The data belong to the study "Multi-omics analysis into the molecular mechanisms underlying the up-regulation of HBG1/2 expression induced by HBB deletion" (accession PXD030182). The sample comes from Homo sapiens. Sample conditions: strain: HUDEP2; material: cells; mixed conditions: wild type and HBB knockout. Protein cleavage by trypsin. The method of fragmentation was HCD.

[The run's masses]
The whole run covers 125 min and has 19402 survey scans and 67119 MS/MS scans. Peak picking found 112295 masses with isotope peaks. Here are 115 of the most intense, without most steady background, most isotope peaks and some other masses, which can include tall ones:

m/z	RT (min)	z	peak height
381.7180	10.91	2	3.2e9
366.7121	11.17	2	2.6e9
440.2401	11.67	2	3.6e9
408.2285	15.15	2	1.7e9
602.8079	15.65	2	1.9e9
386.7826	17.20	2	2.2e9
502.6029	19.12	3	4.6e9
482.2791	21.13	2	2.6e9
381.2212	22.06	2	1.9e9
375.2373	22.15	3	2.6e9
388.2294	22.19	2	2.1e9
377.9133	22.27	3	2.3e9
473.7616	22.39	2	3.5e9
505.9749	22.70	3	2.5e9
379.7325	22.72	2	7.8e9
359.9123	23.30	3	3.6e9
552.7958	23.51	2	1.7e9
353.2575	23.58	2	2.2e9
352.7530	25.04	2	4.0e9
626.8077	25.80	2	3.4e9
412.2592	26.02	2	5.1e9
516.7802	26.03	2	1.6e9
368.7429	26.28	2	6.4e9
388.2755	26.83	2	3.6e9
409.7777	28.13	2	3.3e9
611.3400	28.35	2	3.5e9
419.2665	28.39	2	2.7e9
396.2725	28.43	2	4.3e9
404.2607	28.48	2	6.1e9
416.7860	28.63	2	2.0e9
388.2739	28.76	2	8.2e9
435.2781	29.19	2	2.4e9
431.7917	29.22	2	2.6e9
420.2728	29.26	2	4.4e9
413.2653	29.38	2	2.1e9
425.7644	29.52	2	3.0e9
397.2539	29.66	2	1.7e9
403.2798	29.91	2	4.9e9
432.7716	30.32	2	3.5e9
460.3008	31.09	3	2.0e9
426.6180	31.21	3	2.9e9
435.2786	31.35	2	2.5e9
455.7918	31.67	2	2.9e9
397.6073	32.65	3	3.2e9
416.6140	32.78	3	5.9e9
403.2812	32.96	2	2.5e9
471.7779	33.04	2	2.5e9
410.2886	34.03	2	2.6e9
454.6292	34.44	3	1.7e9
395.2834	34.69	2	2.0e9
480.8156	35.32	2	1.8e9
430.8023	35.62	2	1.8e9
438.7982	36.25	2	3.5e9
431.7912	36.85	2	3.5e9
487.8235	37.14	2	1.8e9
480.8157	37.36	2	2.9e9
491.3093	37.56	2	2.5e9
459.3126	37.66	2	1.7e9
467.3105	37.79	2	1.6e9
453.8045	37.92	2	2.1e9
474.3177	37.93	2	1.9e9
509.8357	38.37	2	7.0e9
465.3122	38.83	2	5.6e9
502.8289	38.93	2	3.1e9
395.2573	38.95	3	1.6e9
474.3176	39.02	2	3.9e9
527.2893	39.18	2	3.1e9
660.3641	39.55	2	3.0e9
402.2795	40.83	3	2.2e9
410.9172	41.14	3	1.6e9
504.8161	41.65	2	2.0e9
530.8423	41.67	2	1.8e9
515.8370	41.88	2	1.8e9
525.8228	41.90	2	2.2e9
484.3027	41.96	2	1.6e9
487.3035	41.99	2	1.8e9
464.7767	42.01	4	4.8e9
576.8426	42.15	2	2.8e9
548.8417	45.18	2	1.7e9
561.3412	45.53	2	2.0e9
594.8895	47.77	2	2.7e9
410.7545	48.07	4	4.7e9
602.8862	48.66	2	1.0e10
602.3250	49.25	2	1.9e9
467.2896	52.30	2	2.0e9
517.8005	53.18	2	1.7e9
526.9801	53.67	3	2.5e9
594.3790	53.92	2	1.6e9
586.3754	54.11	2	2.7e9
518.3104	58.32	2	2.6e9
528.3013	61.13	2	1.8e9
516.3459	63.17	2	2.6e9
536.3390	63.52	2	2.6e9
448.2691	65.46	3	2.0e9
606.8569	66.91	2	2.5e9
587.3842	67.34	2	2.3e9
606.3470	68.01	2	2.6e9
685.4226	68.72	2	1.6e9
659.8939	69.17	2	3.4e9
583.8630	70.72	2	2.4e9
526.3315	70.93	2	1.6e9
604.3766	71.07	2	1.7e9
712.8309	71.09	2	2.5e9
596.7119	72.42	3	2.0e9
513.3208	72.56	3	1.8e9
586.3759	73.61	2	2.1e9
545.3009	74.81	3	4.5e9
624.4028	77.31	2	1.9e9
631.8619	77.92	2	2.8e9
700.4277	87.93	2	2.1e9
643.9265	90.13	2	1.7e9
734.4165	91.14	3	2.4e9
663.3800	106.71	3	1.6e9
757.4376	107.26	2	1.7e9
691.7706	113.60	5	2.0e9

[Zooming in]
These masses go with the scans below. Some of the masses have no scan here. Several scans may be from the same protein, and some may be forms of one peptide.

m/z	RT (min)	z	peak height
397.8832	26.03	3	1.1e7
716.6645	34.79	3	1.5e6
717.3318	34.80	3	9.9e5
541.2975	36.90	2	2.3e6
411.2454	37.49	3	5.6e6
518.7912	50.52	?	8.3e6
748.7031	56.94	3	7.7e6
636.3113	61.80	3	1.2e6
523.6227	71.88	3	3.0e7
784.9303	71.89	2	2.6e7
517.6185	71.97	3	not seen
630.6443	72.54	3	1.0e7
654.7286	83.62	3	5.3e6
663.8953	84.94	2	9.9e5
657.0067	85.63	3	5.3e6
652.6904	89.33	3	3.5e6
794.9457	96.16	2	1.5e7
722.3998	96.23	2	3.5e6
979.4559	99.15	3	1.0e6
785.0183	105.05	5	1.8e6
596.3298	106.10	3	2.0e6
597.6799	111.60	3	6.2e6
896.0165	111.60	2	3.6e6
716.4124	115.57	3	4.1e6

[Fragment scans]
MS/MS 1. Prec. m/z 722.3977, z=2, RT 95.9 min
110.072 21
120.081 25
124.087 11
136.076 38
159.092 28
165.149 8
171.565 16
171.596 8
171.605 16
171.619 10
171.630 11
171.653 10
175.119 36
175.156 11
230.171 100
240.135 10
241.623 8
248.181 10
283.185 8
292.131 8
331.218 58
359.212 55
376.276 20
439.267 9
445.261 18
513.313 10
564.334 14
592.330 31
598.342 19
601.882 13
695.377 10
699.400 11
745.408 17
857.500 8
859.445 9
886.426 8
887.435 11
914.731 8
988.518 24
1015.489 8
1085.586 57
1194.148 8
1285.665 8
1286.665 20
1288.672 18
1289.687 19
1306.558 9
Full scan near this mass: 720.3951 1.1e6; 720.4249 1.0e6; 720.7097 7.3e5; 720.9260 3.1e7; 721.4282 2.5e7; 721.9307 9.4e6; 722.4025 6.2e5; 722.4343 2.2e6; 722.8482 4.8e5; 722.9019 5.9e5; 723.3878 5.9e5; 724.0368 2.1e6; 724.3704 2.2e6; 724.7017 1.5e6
Peak identities: imm F = 120.081; imm W = 159.092; y1 = 175.119; tag ion = 230.171; int PAA = 240.135; a1 = 331.218; b1 = 359.212; y4-NH3 = 439.267; y5 = 513.313; b4 = 598.342; y6 = 699.400; b5 = 745.408; b7 = 988.518; y10 = 1085.586
Candidates, best first:
#1 (+229.16)-EPAAFWGPLAR - fair
From: Acetyl-coenzyme A synthetase 2-like, mitochondrial (ACSS1, Q9NUB1), if the peptide is right

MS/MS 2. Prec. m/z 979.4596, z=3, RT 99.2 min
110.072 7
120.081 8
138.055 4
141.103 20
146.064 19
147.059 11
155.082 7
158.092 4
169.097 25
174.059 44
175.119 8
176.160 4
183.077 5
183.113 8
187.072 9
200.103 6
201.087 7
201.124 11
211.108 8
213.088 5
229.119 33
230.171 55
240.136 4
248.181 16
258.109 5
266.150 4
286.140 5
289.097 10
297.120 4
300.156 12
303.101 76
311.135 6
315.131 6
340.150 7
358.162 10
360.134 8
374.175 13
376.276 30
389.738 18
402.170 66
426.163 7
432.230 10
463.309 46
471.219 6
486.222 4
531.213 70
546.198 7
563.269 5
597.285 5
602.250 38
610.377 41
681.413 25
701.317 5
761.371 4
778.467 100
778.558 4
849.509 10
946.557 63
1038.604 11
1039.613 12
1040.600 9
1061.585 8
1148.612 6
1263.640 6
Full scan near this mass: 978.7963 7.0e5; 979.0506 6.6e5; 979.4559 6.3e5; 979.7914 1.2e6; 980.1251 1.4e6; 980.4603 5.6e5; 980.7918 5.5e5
Peak identities: imm F = 120.081; int PA-CO = 141.103; a1 = 146.064; int PA = 169.097; b1 = 174.059; int EA-H2O = 183.077; int GE = 187.072; int AQ = 200.103; int EA = 201.087; int EV-CO = 201.124; int EV-H2O = 211.108; int DP = 213.088; int EV = 229.119; tag ion = 230.171; int APA = 240.136; int AGE = 258.109; int PAP = 266.150; int GEV = 286.140; int C[+71.0371]GG = 289.097; int VEA = 300.156; b2 = 303.101; int AQD = 315.131; int EVE-H2O = 340.150; int EVE = 358.162; int C[+71.0371]GGA = 360.134; a3 = 374.175; y1 = 376.276; y5²⁺ = 389.738; b3 = 402.170; y2 = 463.309; b4 = 531.213; b5 = 602.250; y3 = 610.377; y4 = 681.413; b6 = 701.317; y5 = 778.467; y6 = 849.509; y7 = 946.557; y8 = 1061.585; y9 = 1148.612; y10 = 1263.640
Candidates, best first:
#1 [+42.0106]-MEVEAVC[+71.0371]GGAGEVEAQDSDPAPAFSK[+229.1629] - good
From: Replication factor C subunit 2 (RFC2, P35250)

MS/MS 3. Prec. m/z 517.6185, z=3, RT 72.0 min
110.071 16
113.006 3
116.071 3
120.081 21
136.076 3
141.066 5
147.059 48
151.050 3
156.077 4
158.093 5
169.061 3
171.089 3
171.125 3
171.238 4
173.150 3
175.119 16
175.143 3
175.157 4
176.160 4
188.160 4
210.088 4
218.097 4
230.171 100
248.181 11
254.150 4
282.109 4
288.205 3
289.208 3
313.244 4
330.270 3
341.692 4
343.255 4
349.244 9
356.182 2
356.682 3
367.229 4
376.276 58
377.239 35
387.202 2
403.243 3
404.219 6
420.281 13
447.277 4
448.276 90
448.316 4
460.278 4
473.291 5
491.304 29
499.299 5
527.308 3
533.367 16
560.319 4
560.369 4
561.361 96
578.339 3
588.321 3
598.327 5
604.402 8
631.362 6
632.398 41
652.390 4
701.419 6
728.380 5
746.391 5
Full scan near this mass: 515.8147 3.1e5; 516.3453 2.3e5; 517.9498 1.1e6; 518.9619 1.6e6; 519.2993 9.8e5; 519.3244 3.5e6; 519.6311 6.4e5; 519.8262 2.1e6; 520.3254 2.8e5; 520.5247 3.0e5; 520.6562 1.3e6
Peak identities: imm F = 120.081; int AS[-18.0106] = 141.066; tag ion = 230.171; a1 = 349.244; y1 = 376.276; b1 = 377.239; a2 = 420.281; b2 = 448.276; y2-H2O = 473.291; y2 = 491.304; a3 = 533.367; y3 = 560.319; b3 = 561.361; a4 = 604.402; y4 = 631.362; b4 = 632.398; y5-NH3 = 728.380
Candidates, best first:
#1 [+229.1629]-FALAC[+71.0371]NAS[-18.0106]DK[+229.1629] - speculative
From: Replication factor C subunit 2 (RFC2, P35250), if the peptide is right

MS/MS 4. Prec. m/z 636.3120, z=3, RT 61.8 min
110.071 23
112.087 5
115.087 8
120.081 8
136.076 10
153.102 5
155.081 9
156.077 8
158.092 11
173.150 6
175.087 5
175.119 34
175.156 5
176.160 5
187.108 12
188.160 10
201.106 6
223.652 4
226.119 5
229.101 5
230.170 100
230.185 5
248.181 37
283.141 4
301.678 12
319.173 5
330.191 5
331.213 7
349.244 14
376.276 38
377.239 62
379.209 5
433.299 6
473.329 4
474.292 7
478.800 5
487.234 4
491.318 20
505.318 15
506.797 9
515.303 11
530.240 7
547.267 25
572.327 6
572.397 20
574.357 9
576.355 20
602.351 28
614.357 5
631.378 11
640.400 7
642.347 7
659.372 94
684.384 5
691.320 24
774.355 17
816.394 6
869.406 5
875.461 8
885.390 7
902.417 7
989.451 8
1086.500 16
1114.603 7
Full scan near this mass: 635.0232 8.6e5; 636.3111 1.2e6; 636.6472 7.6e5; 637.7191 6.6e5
Peak identities: imm R-NH3 = 112.087; imm F = 120.081; y1-NH3 = 158.092; y1 = 175.119; tag ion = 230.170; int PQG = 283.141; y3 = 319.173; a1 = 349.244; b1 = 377.239; b2 = 474.292; y5-NH3 = 530.240; y5 = 547.267; a3 = 574.357; b3 = 602.351; a4 = 631.378; b4-NH3 = 642.347; b4 = 659.372; y7 = 691.320; y8-CH4SO = 774.355; y9-CH4SO = 902.417; y10-CH4SO = 989.451; y11-CH4SO = 1086.500
Candidates, best first:
#1 (+229.16)-FPQGPPSQM(+15.99)GSPMGSR picked at isotope +1 - firm
From: Paraspeckle component 1 (PSPC1, Q8WXF1)

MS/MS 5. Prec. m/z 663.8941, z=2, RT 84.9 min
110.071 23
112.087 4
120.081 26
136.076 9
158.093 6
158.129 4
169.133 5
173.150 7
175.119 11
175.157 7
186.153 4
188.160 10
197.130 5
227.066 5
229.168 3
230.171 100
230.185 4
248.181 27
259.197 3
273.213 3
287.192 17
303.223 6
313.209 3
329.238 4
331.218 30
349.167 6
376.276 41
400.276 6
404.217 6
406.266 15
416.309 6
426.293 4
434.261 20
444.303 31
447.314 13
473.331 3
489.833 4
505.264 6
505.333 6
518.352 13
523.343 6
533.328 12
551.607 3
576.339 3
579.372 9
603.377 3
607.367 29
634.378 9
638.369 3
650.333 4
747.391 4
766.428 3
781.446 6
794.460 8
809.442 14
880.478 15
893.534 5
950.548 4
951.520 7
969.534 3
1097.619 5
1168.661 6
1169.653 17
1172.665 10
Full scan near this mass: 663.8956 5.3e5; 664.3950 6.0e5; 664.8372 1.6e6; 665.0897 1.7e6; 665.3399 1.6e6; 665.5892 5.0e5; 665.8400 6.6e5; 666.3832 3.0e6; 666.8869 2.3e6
Peak identities: imm F = 120.081; tag ion = 230.171; a1 = 259.197; b1 = 287.192; y1 = 376.276; a2 = 406.266; b2 = 434.261; y2 = 447.314; a3 = 505.333; y3 = 518.352; b3 = 533.328; a5 = 781.446; y5 = 794.460; b5 = 809.442; b6 = 880.478; y6 = 893.534; b7 = 951.520
Candidates, best first:
#1 (+229.16)-GFVEFAAK(+229.16) - firm
From: Paraspeckle component 1 (PSPC1, Q8WXF1)

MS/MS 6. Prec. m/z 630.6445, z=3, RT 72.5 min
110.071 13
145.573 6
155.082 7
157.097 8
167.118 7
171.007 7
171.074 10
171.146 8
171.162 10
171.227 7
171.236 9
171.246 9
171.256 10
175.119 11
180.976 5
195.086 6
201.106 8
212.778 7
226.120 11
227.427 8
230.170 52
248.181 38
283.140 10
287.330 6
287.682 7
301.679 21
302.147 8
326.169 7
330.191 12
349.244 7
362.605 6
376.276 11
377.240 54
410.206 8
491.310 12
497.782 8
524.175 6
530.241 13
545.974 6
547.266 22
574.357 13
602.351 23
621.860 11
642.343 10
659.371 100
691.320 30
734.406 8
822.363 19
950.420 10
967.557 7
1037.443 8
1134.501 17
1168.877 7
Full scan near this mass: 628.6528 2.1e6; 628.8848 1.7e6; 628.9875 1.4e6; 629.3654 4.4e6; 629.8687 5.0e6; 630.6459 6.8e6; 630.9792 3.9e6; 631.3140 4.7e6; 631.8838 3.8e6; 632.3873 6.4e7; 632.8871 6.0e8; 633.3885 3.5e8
Peak identities: int GP = 155.082; y1 = 175.119; int PQ = 226.120; tag ion = 230.170; int PQG = 283.140; y3-NH3 = 302.147; a1 = 349.244; b1 = 377.240; int PPSQ = 410.206; y5-NH3 = 530.241; y5 = 547.266; a3 = 574.357; b3 = 602.351; b4-NH3 = 642.343; b4 = 659.371; y7 = 691.320; y8 = 822.363; y9 = 950.420; y10 = 1037.443; y11 = 1134.501
Candidates, best first:
#1 (+229.16)-FPQGPPSQMGSPMGSR - firm
From: Paraspeckle component 1 (PSPC1, Q8WXF1)

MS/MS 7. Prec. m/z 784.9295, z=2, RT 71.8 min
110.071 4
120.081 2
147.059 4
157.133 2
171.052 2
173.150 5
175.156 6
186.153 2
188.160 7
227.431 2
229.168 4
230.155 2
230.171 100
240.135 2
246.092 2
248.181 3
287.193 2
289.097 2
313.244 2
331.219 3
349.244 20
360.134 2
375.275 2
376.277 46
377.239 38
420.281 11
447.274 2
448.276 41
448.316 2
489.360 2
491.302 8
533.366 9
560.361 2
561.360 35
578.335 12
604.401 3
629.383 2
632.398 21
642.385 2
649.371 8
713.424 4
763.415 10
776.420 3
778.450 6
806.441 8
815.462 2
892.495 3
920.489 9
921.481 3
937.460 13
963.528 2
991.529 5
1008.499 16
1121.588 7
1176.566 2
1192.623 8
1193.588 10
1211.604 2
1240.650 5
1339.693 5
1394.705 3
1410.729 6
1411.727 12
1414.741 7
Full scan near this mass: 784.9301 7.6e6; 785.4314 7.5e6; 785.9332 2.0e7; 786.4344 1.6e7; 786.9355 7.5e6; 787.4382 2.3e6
Peak identities: imm F = 120.081; tag ion = 230.171; int AC[+71.0371] = 246.092; int C[+71.0371]N = 289.097; a1 = 349.244; int AC[+71.0371]N = 360.134; y1 = 376.277; b1 = 377.239; a2 = 420.281; b2 = 448.276; y2 = 491.302; a3 = 533.366; b3 = 561.360; y3 = 578.335; a4 = 604.401; b4 = 632.398; y4 = 649.371; y5 = 763.415; p-NH3²⁺ = 776.420; a5 = 778.450; b5 = 806.441; a6 = 892.495; b6 = 920.489; y6 = 937.460; a7 = 963.528; b7 = 991.529; y7 = 1008.499; y8 = 1121.588; b9-NH3 = 1176.566; y9 = 1192.623; b9 = 1193.588
Candidates, best first:
#1 [+229.1629]-FALAC[+71.0371]NASDK[+229.1629] - good
From: Replication factor C subunit 2 (RFC2, P35250)

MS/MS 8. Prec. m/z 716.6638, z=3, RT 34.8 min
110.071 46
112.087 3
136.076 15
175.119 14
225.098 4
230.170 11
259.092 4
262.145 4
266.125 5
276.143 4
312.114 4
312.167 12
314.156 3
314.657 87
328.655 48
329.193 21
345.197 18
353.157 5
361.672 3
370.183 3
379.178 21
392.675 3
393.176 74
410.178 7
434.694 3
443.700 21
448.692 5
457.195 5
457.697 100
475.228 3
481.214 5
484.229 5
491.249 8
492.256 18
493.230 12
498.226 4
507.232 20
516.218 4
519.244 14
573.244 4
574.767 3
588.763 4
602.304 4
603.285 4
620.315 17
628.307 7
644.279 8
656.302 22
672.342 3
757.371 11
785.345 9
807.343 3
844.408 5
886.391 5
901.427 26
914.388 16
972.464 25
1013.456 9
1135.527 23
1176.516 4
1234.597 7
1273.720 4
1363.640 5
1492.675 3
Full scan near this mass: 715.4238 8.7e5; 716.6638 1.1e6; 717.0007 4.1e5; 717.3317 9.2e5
Peak identities: imm H = 110.071; imm R-NH3 = 112.087; imm Y = 136.076; y1 = 175.119; int SH = 225.098; tag ion = 230.170; int EE = 259.092; int HQ = 266.125; int C[+71.0371]H = 312.114; y3-NH3 = 312.167; b3²⁺ = 328.655; y3 = 329.193; b1 = 345.197; int SHQ = 353.157; b4²⁺ = 393.176; int GSHQ = 410.178; b5-H2O²⁺ = 448.692; b5²⁺ = 457.697; y4-NH3 = 475.228; a2 = 491.249; y4 = 492.256; b6-H2O²⁺ = 498.226; b6²⁺ = 507.232; int SHQY = 516.218; b2 = 519.244; b7²⁺ = 588.763; y5-NH3 = 603.285; y5 = 620.315; a3 = 628.307; b3 = 656.302; y6 = 757.371; b4 = 785.345; y7 = 844.408; a5 = 886.391; y8 = 901.427; b5 = 914.388; y9 = 972.464; b6 = 1013.456; y10 = 1135.527; b7 = 1176.516; y11 = 1234.597; y12 = 1363.640; y13 = 1492.675
Candidates, best first:
#1 [+229.1629]-DC[+71.0371]HEEVYAGSHQYPGR - good
From: Golgi resident protein GCP60 (ACBD3, Q9H3P7)

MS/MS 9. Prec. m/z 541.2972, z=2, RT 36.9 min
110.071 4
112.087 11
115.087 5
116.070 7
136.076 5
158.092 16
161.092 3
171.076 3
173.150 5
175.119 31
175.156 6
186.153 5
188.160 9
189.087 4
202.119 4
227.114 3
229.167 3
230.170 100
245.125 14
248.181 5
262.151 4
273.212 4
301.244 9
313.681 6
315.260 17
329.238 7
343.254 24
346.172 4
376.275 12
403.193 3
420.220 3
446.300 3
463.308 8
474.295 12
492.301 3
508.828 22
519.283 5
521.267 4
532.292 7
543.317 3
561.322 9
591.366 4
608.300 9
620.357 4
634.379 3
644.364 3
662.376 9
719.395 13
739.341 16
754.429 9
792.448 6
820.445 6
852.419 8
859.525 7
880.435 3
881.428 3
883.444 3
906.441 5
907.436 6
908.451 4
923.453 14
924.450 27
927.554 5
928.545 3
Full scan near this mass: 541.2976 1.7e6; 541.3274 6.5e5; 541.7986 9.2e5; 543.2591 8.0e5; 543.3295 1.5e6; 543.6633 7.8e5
Peak identities: imm R-NH3 = 112.087; y1-NH3 = 158.092; y1 = 175.119; tag ion = 230.170; y2-NH3 = 245.125; y2 = 262.151; a1 = 315.260; b1 = 343.254; y3-NH3 = 346.172; y4-NH3 = 403.193; y4 = 420.220; a2 = 446.300; b2 = 474.295; y5 = 521.267; p-H2O²⁺ = 532.292; b3-H2O = 543.317; b3 = 561.322; y6 = 608.300; a4 = 634.379; b4-H2O = 644.364; b4 = 662.376; b5 = 719.395; y7 = 739.341; a6 = 792.448; b6 = 820.445
Candidates, best first:
#1 (+229.16)-LMSTGTSR - firm
From: Coronin-2A (CORO2A, Q92828)

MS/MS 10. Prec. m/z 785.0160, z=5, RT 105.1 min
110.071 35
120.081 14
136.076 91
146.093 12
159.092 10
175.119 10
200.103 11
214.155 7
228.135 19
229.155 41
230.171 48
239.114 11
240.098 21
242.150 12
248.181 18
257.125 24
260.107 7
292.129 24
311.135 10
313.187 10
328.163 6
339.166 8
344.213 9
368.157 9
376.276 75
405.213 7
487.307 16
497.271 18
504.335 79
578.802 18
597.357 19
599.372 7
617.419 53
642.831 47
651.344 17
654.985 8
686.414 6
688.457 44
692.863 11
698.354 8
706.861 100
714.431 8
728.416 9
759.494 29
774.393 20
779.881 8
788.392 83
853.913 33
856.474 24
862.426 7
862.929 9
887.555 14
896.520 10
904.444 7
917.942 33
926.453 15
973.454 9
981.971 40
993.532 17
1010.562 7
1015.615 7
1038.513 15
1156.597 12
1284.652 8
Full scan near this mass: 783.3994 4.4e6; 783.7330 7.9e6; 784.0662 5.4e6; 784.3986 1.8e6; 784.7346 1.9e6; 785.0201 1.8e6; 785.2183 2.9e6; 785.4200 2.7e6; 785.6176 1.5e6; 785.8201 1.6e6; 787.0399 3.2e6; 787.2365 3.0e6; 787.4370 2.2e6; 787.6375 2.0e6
Peak identities: imm H = 110.071; imm Y = 136.076; int AQ = 200.103; int LQ-CO = 214.155; int QV = 228.135; tag ion = 230.171; int LQ = 242.150; int QQ = 257.125; int MQ = 260.107; int YQ = 292.129; int QLA = 313.187; int AQQ = 328.163; y1 = 376.276; int QLY = 405.213; y2-NH3 = 487.307; b6²⁺ = 497.271; y2 = 504.335; b7²⁺ = 578.802; b3 = 599.372; y3 = 617.419; b8²⁺ = 642.831; y4 = 688.457; b9-NH3²⁺ = 698.354; b9²⁺ = 706.861; b4 = 728.416; y5 = 759.494; b10-NH3²⁺ = 779.881; b10²⁺ = 788.392; b11²⁺ = 853.913; b5 = 856.474; y6 = 887.555; b12²⁺ = 917.942; b13-NH3²⁺ = 973.454; b13²⁺ = 981.971; b6 = 993.532; y7 = 1015.615; b14²⁺ = 1038.513; b7 = 1156.597; b8 = 1284.652
Candidates, best first:
#1 (+229.16)-QLQEQHYQQYMQQLYQVQLAQQQAALQK(+229.16) - firm
From: Golgi resident protein GCP60 (ACBD3, Q9H3P7)

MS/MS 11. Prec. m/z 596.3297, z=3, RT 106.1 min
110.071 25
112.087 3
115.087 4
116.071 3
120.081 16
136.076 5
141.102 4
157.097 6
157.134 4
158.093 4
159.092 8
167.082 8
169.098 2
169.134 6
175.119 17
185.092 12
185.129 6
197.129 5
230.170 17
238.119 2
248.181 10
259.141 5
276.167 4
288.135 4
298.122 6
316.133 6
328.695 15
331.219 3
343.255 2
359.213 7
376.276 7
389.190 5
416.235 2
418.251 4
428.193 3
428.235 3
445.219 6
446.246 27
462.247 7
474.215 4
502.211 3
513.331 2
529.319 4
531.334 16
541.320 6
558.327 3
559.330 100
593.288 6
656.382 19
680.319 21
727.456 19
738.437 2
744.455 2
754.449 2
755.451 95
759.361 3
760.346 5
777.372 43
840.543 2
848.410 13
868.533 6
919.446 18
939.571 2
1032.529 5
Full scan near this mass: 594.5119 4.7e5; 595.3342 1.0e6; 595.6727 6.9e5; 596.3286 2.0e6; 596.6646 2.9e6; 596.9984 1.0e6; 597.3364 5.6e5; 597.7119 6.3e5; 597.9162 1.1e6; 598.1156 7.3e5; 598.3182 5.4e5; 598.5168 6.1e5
Peak identities: imm R-NH3 = 112.087; int AP-CO = 141.102; int PS-CO = 157.097; int IA-CO = 157.134; y1-NH3 = 158.093; imm W = 159.092; int PS-H2O = 167.082; int AP = 169.098; int PV-CO = 169.134; y1 = 175.119; int PS = 185.092; int IA = 185.129; int PV = 197.129; tag ion = 230.170; y2-NH3 = 259.141; y2 = 276.167; int WT = 288.135; int PSM-H2O = 298.122; int PSM = 316.133; a1 = 331.219; b1 = 359.213; y6²⁺ = 389.190; a2 = 418.251; b2-H2O = 428.235; y3-NH3 = 445.219; b2 = 446.246; y3 = 462.247; int PSMW = 502.211; a3 = 531.334; b3-H2O = 541.320; b3 = 559.330; y4 = 593.288; b4 = 656.382; y5 = 680.319; a5 = 727.456; b5 = 755.451; y6-H2O = 759.361; y6-NH3 = 760.346; y6 = 777.372; a6 = 840.543; y7 = 848.410; b6 = 868.533; y8 = 919.446; b7 = 939.571; y9 = 1032.529
Candidates, best first:
#1 (+229.16)-ESLPVIAAPSMWTR - firm
From: Golgi resident protein GCP60 (ACBD3, Q9H3P7)

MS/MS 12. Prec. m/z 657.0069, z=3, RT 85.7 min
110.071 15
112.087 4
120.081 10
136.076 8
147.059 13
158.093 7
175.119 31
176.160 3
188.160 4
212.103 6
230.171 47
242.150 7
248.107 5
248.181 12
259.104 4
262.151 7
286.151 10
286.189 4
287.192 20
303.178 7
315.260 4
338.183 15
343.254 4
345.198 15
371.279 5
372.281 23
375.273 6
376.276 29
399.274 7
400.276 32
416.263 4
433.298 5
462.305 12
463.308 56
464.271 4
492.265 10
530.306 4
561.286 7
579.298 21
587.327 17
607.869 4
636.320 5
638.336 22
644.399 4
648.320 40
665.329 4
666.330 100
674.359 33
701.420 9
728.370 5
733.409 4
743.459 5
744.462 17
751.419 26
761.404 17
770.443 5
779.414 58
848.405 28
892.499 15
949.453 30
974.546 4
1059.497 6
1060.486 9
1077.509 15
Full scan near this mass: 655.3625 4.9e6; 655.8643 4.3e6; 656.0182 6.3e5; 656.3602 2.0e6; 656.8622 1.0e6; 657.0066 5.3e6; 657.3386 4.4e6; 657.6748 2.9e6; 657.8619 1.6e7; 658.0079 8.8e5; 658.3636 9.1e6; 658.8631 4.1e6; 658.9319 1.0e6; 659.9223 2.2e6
Peak identities: imm R-NH3 = 112.087; imm F = 120.081; y1-NH3 = 158.093; y1 = 175.119; tag ion = 230.171; int IQ = 242.150; int SGN = 259.104; y2-NH3 = 286.151; y2 = 303.178; b1 = 345.198; y3 = 416.263; a2 = 464.271; b2 = 492.265; y4 = 530.306; b3-H2O = 561.286; b3 = 579.298; y5 = 587.327; a4 = 638.336; b4-H2O = 648.320; b4 = 666.330; y6 = 674.359; a5 = 751.419; b5-H2O = 761.404; b5 = 779.414; y7 = 848.405; b6 = 892.499; y8 = 949.453; y9-H2O = 1059.497; y9-NH3 = 1060.486; y9 = 1077.509
Candidates, best first:
#1 [+229.1629]-DFSSIIQTC[+71.0371]SGNIQR - good
From: Syntaxin-12 (STX12, Q86Y82)

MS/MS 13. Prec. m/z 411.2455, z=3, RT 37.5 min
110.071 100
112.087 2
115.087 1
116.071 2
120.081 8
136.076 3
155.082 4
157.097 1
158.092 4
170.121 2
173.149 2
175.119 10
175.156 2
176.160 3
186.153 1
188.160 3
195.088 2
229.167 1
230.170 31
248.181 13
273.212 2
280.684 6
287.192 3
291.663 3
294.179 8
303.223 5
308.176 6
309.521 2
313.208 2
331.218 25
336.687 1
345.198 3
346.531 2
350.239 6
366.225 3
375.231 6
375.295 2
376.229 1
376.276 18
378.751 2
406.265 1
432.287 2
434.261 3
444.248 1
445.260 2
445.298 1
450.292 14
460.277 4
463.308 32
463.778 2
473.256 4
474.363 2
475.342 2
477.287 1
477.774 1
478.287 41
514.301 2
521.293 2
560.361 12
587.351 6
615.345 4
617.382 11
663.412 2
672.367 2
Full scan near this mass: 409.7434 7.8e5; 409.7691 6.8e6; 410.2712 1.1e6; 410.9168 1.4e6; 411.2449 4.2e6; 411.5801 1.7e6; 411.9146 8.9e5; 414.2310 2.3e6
Peak identities: imm H = 110.071; imm F = 120.081; int GP = 155.082; int HG = 195.088; tag ion = 230.170; y3²⁺ = 280.684; a1 = 303.223; b3²⁺ = 308.176; b1 = 331.218; b4²⁺ = 336.687; y1 = 376.276; y2-H2O = 445.298; a2 = 450.292; b2-H2O = 460.277; y2 = 463.308; b2 = 478.287; y3 = 560.361; a3 = 587.351; b3 = 615.345; y4 = 617.382; b4 = 672.367
Candidates, best first:
#1 (+229.16)-TFHGPSK(+229.16) - firm
From: DNA excision repair protein ERCC-6-like (ERCC6L, Q2NKX8)

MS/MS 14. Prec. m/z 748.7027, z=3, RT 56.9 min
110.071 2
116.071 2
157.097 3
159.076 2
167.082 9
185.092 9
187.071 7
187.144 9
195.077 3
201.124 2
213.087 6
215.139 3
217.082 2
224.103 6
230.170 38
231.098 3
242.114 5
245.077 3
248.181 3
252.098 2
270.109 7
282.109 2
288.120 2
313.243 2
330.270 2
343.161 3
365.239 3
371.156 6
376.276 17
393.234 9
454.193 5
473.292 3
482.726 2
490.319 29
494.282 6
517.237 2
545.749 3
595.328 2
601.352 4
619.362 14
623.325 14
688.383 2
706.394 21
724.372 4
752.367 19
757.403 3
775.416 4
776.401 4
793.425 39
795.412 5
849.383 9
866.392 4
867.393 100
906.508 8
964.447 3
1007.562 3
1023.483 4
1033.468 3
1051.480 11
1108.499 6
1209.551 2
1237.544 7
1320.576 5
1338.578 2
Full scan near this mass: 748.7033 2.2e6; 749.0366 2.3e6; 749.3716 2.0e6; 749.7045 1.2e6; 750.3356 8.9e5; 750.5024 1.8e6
Peak identities: int PS-CO = 157.097; int GE-CO = 159.076; int PS-H2O = 167.082; int PS = 185.092; int GE = 187.071; int TL-CO = 187.144; int LS = 201.124; int DP = 213.087; int TL = 215.139; int SE = 217.082; int PSG-H2O = 224.103; tag ion = 230.170; int TE = 231.098; int PSG = 242.114; int ED = 245.077; int GET-H2O = 270.109; int GET = 288.120; a1 = 365.239; int PSGE = 371.156; y1 = 376.276; b1 = 393.234; y2-NH3 = 473.292; y2 = 490.319; b2 = 494.282; a3 = 595.328; y3-H2O = 601.352; y3 = 619.362; b3 = 623.325; y4-H2O = 688.383; y4 = 706.394; a4 = 724.372; b4 = 752.367; y5-H2O = 775.416; y5-NH3 = 776.401; y5 = 793.425; b5-H2O = 849.383; b5 = 867.393; y6 = 906.508; b6 = 964.447; y7 = 1007.562; a7 = 1023.483; b7-H2O = 1033.468; b7 = 1051.480; b8 = 1108.499; a9 = 1209.551; b9 = 1237.544; b10-H2O = 1320.576
Candidates, best first:
#1 (+229.16)-YTEEDPSGETLSSENK(+229.16) - firm
From: DNA excision repair protein ERCC-6-like (ERCC6L, Q2NKX8)

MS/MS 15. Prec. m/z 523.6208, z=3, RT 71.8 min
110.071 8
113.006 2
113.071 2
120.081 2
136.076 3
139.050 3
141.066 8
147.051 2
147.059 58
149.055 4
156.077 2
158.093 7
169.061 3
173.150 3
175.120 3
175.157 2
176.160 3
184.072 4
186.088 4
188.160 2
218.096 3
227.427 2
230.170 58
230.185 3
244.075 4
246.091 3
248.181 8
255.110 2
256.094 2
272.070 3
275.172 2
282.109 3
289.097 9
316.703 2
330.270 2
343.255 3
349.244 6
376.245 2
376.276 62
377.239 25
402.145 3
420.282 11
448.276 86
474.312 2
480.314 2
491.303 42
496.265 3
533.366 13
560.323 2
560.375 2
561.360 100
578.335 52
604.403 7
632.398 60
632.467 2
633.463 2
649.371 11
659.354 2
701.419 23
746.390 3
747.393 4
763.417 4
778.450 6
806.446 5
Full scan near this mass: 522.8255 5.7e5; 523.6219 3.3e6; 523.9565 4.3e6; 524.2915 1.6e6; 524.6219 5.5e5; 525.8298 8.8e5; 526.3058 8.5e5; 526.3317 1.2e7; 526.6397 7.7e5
The same neutral mass as scan 7, in a different charge state and at about the same time. Shared peaks include that scan's b3, b4, b5, y1, y2, y3, y4 and y5.
Peak identities: imm F = 120.081; int NA-CO = 158.093; int NA = 186.088; int AC[+71.0371]-CO = 218.096; tag ion = 230.170; int AC[+71.0371] = 246.091; int C[+71.0371]N = 289.097; a1 = 349.244; y1 = 376.276; b1 = 377.239; a2 = 420.282; b2 = 448.276; y2 = 491.303; a3 = 533.366; y3-H2O = 560.323; b3 = 561.360; y3 = 578.335; a4 = 604.403; b4 = 632.398; y4 = 649.371; y5-NH3 = 746.390; y5 = 763.417; a5 = 778.450; b5 = 806.446
Candidates, best first:
#1 [+229.1629]-FALAC[+71.0371]NASDK[+229.1629] - good
From: Replication factor C subunit 2 (RFC2, P35250)

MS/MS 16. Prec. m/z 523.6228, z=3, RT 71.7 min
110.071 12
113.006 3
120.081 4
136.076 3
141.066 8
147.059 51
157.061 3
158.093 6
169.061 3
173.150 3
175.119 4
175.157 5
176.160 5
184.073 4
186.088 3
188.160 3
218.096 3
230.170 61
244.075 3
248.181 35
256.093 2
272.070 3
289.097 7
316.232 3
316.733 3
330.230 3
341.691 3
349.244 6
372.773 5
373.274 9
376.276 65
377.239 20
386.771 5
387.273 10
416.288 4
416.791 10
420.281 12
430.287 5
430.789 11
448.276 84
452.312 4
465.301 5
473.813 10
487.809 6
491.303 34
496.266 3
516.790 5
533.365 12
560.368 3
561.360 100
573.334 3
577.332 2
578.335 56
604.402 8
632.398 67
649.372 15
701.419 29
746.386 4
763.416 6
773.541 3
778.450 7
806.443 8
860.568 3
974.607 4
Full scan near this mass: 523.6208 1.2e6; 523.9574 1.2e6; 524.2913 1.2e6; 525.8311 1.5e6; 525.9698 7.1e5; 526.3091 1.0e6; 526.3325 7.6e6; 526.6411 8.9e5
Same neutral mass as scan 7, in a different charge state and at about the same time. Recurring here: that scan's b3, b4, b5, y1, y2, y3, y4 and y5.
Peak identities: imm F = 120.081; int NA-CO = 158.093; int NA = 186.088; tag ion = 230.170; int C[+71.0371]N = 289.097; a1 = 349.244; y1 = 376.276; b1 = 377.239; a2 = 420.281; b2 = 448.276; y2 = 491.303; a3 = 533.365; b3 = 561.360; y3 = 578.335; a4 = 604.402; b4 = 632.398; y4 = 649.372; y5-NH3 = 746.386; y5 = 763.416; a5 = 778.450; b5 = 806.443
Candidates, best first:
#1 [+229.1629]-FALAC[+71.0371]NASDK[+229.1629] - good
From: Replication factor C subunit 2 (RFC2, P35250)

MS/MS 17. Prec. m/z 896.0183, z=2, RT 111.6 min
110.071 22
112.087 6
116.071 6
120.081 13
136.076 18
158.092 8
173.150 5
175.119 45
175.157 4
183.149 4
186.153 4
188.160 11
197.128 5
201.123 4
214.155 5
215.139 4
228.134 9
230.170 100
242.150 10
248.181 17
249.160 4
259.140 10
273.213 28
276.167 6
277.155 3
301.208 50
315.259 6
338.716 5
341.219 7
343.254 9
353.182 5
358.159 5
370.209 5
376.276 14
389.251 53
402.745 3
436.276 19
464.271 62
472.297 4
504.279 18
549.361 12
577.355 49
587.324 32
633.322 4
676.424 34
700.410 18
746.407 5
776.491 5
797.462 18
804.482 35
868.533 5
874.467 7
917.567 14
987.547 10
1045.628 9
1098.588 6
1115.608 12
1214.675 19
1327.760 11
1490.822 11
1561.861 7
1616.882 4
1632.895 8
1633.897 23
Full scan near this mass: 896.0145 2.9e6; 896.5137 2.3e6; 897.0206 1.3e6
Peak identities: imm R-NH3 = 112.087; imm Y = 136.076; y1-NH3 = 158.092; y1 = 175.119; int LT-H2O = 197.128; int QL-CO = 214.155; int LT = 215.139; int VQ = 228.134; tag ion = 230.170; int QL = 242.150; int YI-CO = 249.160; y2-NH3 = 259.140; a1 = 273.213; y2 = 276.167; int YI = 277.155; b1 = 301.208; int IVQ = 341.219; int IED = 358.159; int QLQ = 370.209; y3 = 389.251; a2 = 436.276; b2 = 464.271; y4 = 504.279; a3 = 549.361; b3 = 577.355; y5 = 633.322; b4 = 676.424; y6 = 746.407; a5 = 776.491; b5 = 804.482; y7 = 874.467; b6 = 917.567; y8 = 987.547; b7 = 1045.628; y9-NH3 = 1098.588; y9 = 1115.608; y10 = 1214.675; y11 = 1327.760; y12 = 1490.822
Candidates, best first:
#1 (+229.16)-AYIVQLQIEDLTR - firm
From: Splicing factor 1 (SF1, Q15637)

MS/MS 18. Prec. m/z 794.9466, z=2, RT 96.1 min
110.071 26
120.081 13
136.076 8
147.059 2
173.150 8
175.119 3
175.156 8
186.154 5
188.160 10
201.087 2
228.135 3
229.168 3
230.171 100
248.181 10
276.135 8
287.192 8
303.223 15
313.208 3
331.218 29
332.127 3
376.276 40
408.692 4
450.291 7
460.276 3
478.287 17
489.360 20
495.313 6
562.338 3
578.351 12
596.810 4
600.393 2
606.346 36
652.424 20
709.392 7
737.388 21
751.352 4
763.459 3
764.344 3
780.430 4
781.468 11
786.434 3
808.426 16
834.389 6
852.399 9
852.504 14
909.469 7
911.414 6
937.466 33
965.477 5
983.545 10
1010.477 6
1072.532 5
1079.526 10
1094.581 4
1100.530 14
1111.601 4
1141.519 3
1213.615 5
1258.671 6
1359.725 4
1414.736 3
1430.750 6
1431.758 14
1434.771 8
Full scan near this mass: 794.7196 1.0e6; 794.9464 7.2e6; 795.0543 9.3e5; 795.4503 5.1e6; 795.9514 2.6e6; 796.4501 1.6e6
Peak identities: imm F = 120.081; imm Y = 136.076; int AE = 201.087; tag ion = 230.171; int FQ = 276.135; a1 = 303.223; b1 = 331.218; int MAE = 332.127; y1 = 376.276; a2 = 450.291; b2-H2O = 460.276; b2 = 478.287; y2 = 489.360; a3 = 578.351; b3 = 606.346; y3 = 652.424; a4 = 709.392; b4 = 737.388; y4-H2O = 763.459; a5 = 780.430; y4 = 781.468; p-NH3²⁺ = 786.434; b5 = 808.426; y5 = 852.504; a6 = 909.469; b6 = 937.466; y6 = 983.545; a7 = 1072.532; y7-NH3 = 1094.581; b7 = 1100.530; y7 = 1111.601; b8 = 1213.615; y8 = 1258.671
Candidates, best first:
#1 (+229.16)-TFQMAEYLK(+229.16) - firm
From: Replication factor C subunit 2 (RFC2, P35250)

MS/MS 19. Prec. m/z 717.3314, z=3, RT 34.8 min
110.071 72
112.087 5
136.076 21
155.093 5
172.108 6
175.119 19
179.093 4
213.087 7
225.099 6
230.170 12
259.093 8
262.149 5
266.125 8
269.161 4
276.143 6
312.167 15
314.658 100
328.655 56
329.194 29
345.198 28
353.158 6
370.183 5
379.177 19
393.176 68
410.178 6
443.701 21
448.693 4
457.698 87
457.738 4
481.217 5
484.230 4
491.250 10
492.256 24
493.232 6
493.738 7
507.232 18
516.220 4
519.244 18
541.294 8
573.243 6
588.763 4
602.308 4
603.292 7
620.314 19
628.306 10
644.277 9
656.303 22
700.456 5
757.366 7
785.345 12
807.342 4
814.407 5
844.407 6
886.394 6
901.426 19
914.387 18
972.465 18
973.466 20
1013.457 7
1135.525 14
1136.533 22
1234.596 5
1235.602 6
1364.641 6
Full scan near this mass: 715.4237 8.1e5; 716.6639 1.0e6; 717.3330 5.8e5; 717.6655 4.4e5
Peak identities: imm H = 110.071; imm R-NH3 = 112.087; imm Y = 136.076; y1 = 175.119; int SH = 225.099; tag ion = 230.170; int EE = 259.093; int HQ = 266.125; y3-NH3 = 312.167; b3²⁺ = 328.655; y3 = 329.194; b1 = 345.198; int SHQ = 353.158; b4²⁺ = 393.176; int GSHQ = 410.178; b5-H2O²⁺ = 448.693; b5²⁺ = 457.698; a2 = 491.250; y4 = 492.256; b6²⁺ = 507.232; int SHQY = 516.220; b2 = 519.244; b7²⁺ = 588.763; y5-NH3 = 603.292; y5 = 620.314; a3 = 628.306; b3 = 656.303; b4 = 785.345; y7 = 844.407; a5 = 886.394; y8 = 901.426; b5 = 914.387; y9 = 972.465; y9 M+1 = 973.466; b6 = 1013.457; y10 = 1135.525; y10 M+1 = 1136.533; y11 = 1234.596; y11 M+1 = 1235.602
Candidates, best first:
#1 [+229.1629]-DC[+71.0371]HEEVYAGSHQYPGR picked at isotope +2 - good
From: Golgi resident protein GCP60 (ACBD3, Q9H3P7)

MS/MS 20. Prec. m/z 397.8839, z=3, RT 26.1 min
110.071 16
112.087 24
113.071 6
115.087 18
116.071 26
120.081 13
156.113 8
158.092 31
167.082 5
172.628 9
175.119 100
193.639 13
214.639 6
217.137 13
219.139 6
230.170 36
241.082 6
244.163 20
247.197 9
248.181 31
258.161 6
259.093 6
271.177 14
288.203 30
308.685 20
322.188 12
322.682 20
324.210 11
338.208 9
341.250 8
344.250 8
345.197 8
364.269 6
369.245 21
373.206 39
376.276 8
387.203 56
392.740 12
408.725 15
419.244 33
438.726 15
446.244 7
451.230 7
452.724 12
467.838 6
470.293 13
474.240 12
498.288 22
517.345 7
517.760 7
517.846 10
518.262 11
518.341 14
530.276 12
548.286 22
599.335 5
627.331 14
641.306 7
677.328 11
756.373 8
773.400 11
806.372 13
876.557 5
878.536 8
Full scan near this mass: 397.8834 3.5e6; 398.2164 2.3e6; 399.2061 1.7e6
Peak identities: imm R-NH3 = 112.087; y1-NH3 = 158.092; y1 = 175.119; b1²⁺ = 193.639; tag ion = 230.170; int EE-H2O = 241.082; b2²⁺ = 258.161; int EE = 259.093; y2-NH3 = 271.177; y2 = 288.203; b3²⁺ = 322.682; b4²⁺ = 387.203; y3 = 419.244; b5²⁺ = 452.724; b2-NH3 = 498.288; y4-H2O = 530.276; y4 = 548.286; b3-NH3 = 627.331; y5 = 677.328; b4-NH3 = 756.373; b4 = 773.400; y6 = 806.372
Candidates, best first:
#1 (+229.16)-REEEMIR - firm
From: Paraspeckle component 1 (PSPC1, Q8WXF1)

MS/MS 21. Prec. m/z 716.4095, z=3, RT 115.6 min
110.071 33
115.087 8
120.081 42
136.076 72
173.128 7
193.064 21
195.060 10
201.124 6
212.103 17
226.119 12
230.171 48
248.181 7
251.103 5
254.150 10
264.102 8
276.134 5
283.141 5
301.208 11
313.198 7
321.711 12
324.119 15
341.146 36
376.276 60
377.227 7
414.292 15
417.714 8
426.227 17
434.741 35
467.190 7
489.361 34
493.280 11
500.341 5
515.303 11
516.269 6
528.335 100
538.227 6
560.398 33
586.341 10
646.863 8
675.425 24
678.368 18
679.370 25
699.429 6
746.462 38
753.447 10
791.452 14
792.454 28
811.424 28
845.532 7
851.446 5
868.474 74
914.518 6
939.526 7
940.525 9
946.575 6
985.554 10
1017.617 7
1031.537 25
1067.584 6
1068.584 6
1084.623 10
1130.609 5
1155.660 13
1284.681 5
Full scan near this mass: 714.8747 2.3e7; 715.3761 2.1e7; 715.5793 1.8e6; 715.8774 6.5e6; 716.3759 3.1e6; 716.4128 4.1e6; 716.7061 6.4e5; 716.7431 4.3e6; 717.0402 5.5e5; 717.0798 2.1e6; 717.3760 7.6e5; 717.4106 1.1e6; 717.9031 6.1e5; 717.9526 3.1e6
Peak identities: imm Y = 136.076; int TV-CO = 173.128; int TV = 201.124; int NP = 212.103; int PQ = 226.119; tag ion = 230.171; b1 = 301.208; int PQD = 341.146; y1 = 376.276; b2 = 414.292; y2 = 489.361; a3 = 500.341; b3 = 528.335; y3 = 560.398; y4 = 675.425; y5 = 746.462; b5 = 753.447; y6 = 845.532; b6-NH3 = 851.446; b6 = 868.474; y7 = 946.575; y8 = 1017.617; b7 = 1031.537; b8 = 1130.609; b10-H2O = 1284.681
Candidates, best first:
#1 (+229.16)-ALNPQDYVATVADALK(+229.16) - firm
From: Solute carrier family 12 member 9 (SLC12A9, Q9BXP2)

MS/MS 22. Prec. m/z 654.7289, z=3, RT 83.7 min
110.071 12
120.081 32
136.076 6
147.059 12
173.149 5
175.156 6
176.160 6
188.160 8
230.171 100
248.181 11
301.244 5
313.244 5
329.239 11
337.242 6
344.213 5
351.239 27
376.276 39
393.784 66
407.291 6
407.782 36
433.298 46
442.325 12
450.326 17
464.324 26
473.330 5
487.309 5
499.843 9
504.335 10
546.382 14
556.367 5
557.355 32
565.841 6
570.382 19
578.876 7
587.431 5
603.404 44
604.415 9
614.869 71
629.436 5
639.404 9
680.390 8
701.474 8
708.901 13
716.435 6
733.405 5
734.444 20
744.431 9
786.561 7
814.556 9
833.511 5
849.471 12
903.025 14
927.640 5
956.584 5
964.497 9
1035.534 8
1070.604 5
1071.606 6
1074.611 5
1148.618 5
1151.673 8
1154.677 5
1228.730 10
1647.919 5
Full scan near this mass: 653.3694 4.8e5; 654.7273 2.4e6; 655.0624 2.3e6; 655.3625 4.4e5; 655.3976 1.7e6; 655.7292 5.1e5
Peak identities: tag ion = 230.171; b3²⁺ = 351.239; y1 = 376.276; b4²⁺ = 407.782; y2 = 433.298; b5²⁺ = 464.324; b6²⁺ = 499.843; y3 = 546.382; b7²⁺ = 557.355; b1 = 587.431; y4 = 603.404; b8²⁺ = 614.869; b9²⁺ = 680.390; b3 = 701.474; b10²⁺ = 708.901; y5 = 734.444; a4 = 786.561; b4 = 814.556; y6 = 849.471; b5 = 927.640; y7 = 964.497; y8 = 1035.534; y9 = 1148.618; b8 = 1228.730
Candidates, best first:
#1 (+229.16)-K(+229.16)GGILADDMGLGK(+229.16) - firm
From: DNA excision repair protein ERCC-6-like (ERCC6L, Q2NKX8)

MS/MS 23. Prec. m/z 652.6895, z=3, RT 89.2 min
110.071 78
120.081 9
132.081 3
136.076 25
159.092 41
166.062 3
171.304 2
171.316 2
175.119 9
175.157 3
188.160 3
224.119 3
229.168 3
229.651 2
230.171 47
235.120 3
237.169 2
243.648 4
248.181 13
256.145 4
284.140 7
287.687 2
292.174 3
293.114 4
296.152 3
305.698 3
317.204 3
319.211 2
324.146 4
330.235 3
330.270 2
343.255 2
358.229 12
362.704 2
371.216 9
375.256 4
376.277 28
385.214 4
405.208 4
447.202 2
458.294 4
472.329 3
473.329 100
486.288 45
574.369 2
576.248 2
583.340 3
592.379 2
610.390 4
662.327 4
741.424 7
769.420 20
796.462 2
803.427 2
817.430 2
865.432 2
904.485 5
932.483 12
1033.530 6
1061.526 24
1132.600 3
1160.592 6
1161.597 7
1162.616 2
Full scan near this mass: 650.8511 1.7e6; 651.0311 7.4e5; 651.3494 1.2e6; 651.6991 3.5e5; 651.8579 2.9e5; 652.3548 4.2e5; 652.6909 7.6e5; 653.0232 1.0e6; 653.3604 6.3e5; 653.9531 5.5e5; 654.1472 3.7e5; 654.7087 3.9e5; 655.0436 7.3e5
Peak identities: imm H = 110.071; imm Y = 136.076; imm W = 159.092; tag ion = 230.171; int HP = 235.120; y2²⁺ = 237.169; int PW-CO = 256.145; int PW = 284.140; int YE = 293.114; int WH-CO = 296.152; y3²⁺ = 305.698; int WH = 324.146; a1 = 330.235; b1 = 358.229; y1 = 376.277; int PWY = 447.202; a2 = 458.294; y2 = 473.329; b2 = 486.288; int PWYE = 576.248; b3 = 583.340; y3-H2O = 592.379; y3 = 610.390; a4 = 741.424; b4 = 769.420; y4 = 796.462; a5 = 904.485; b5 = 932.483; a6 = 1033.530; b6 = 1061.526; a7 = 1132.600; b7 = 1160.592; b7 M+1 = 1161.597
Candidates, best first:
#1 (+229.16)-QQPWYEVWHPK(+229.16) - firm
From: Polyamine-transporting ATPase 13A3 (ATP13A3, Q9H7F0)

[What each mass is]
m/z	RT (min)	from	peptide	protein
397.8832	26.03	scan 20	(+229.16)-REEEMIR	PSPC1
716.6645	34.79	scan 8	[+229.1629]-DC[+71.0371]HEEVYAGSHQYPGR	ACBD3
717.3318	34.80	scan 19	[+229.1629]-DC[+71.0371]HEEVYAGSHQYPGR picked at isotope +2	ACBD3
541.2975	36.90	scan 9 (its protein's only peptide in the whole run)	(+229.16)-LMSTGTSR	CORO2A (rests on one peptide)
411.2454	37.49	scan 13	(+229.16)-TFHGPSK(+229.16)	ERCC6L
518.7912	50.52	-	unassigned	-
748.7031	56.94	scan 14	(+229.16)-YTEEDPSGETLSSENK(+229.16)	ERCC6L
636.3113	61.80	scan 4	(+229.16)-FPQGPPSQM(+15.99)GSPMGSR picked at isotope +1	PSPC1
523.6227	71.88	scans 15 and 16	[+229.1629]-FALAC[+71.0371]NASDK[+229.1629]	RFC2
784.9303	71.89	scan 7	[+229.1629]-FALAC[+71.0371]NASDK[+229.1629]	RFC2
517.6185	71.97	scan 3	[+229.1629]-FALAC[+71.0371]NAS[-18.0106]DK[+229.1629] (only a guess)	RFC2, if the peptide is right
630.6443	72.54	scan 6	(+229.16)-FPQGPPSQMGSPMGSR	PSPC1
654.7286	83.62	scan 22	(+229.16)-K(+229.16)GGILADDMGLGK(+229.16)	ERCC6L
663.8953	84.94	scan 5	(+229.16)-GFVEFAAK(+229.16)	PSPC1
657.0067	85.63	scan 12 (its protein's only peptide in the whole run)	[+229.1629]-DFSSIIQTC[+71.0371]SGNIQR	STX12 (rests on one peptide)
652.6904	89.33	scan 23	(+229.16)-QQPWYEVWHPK(+229.16)	ATP13A3
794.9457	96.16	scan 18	(+229.16)-TFQMAEYLK(+229.16)	RFC2
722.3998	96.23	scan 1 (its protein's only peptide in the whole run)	(+229.16)-EPAAFWGPLAR (uncertain)	ACSS1, if the peptide is right (rests on one peptide)
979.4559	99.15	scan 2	[+42.0106]-MEVEAVC[+71.0371]GGAGEVEAQDSDPAPAFSK[+229.1629]	RFC2
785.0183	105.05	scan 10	(+229.16)-QLQEQHYQQYMQQLYQVQLAQQQAALQK(+229.16)	ACBD3
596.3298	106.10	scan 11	(+229.16)-ESLPVIAAPSMWTR	ACBD3
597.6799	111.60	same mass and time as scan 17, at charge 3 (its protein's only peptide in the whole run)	(+229.16)-AYIVQLQIEDLTR	SF1 (rests on one peptide)
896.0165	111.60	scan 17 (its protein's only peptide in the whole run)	(+229.16)-AYIVQLQIEDLTR	SF1 (rests on one peptide)
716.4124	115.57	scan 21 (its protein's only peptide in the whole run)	(+229.16)-ALNPQDYVATVADALK(+229.16)	SLC12A9 (rests on one peptide)

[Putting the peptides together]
- Scans 2, 7, 15, 16 and 18: 3 peptides of Replication factor C subunit 2 (RFC2, P35250). These scans cover residues 1-26, 167-176 and 305-313 of its 354 residues. Scan 3 may belong here too.
- Scans 4, 5, 6 and 20: 3 peptides of Paraspeckle component 1 (PSPC1, Q8WXF1). These scans cover residues 199-206, 359-365 and 467-482 of its 523 residues.
- Scans 8, 10, 11 and 19: 3 peptides of Golgi resident protein GCP60 (ACBD3, Q9H3P7). These scans cover residues 279-306, 364-377 and 486-501 of its 528 residues.
- Scans 13, 14 and 22: 3 peptides of DNA excision repair protein ERCC-6-like (ERCC6L, Q2NKX8). These scans cover residues 116-128, 175-181 and 1141-1156 of its 1250 residues.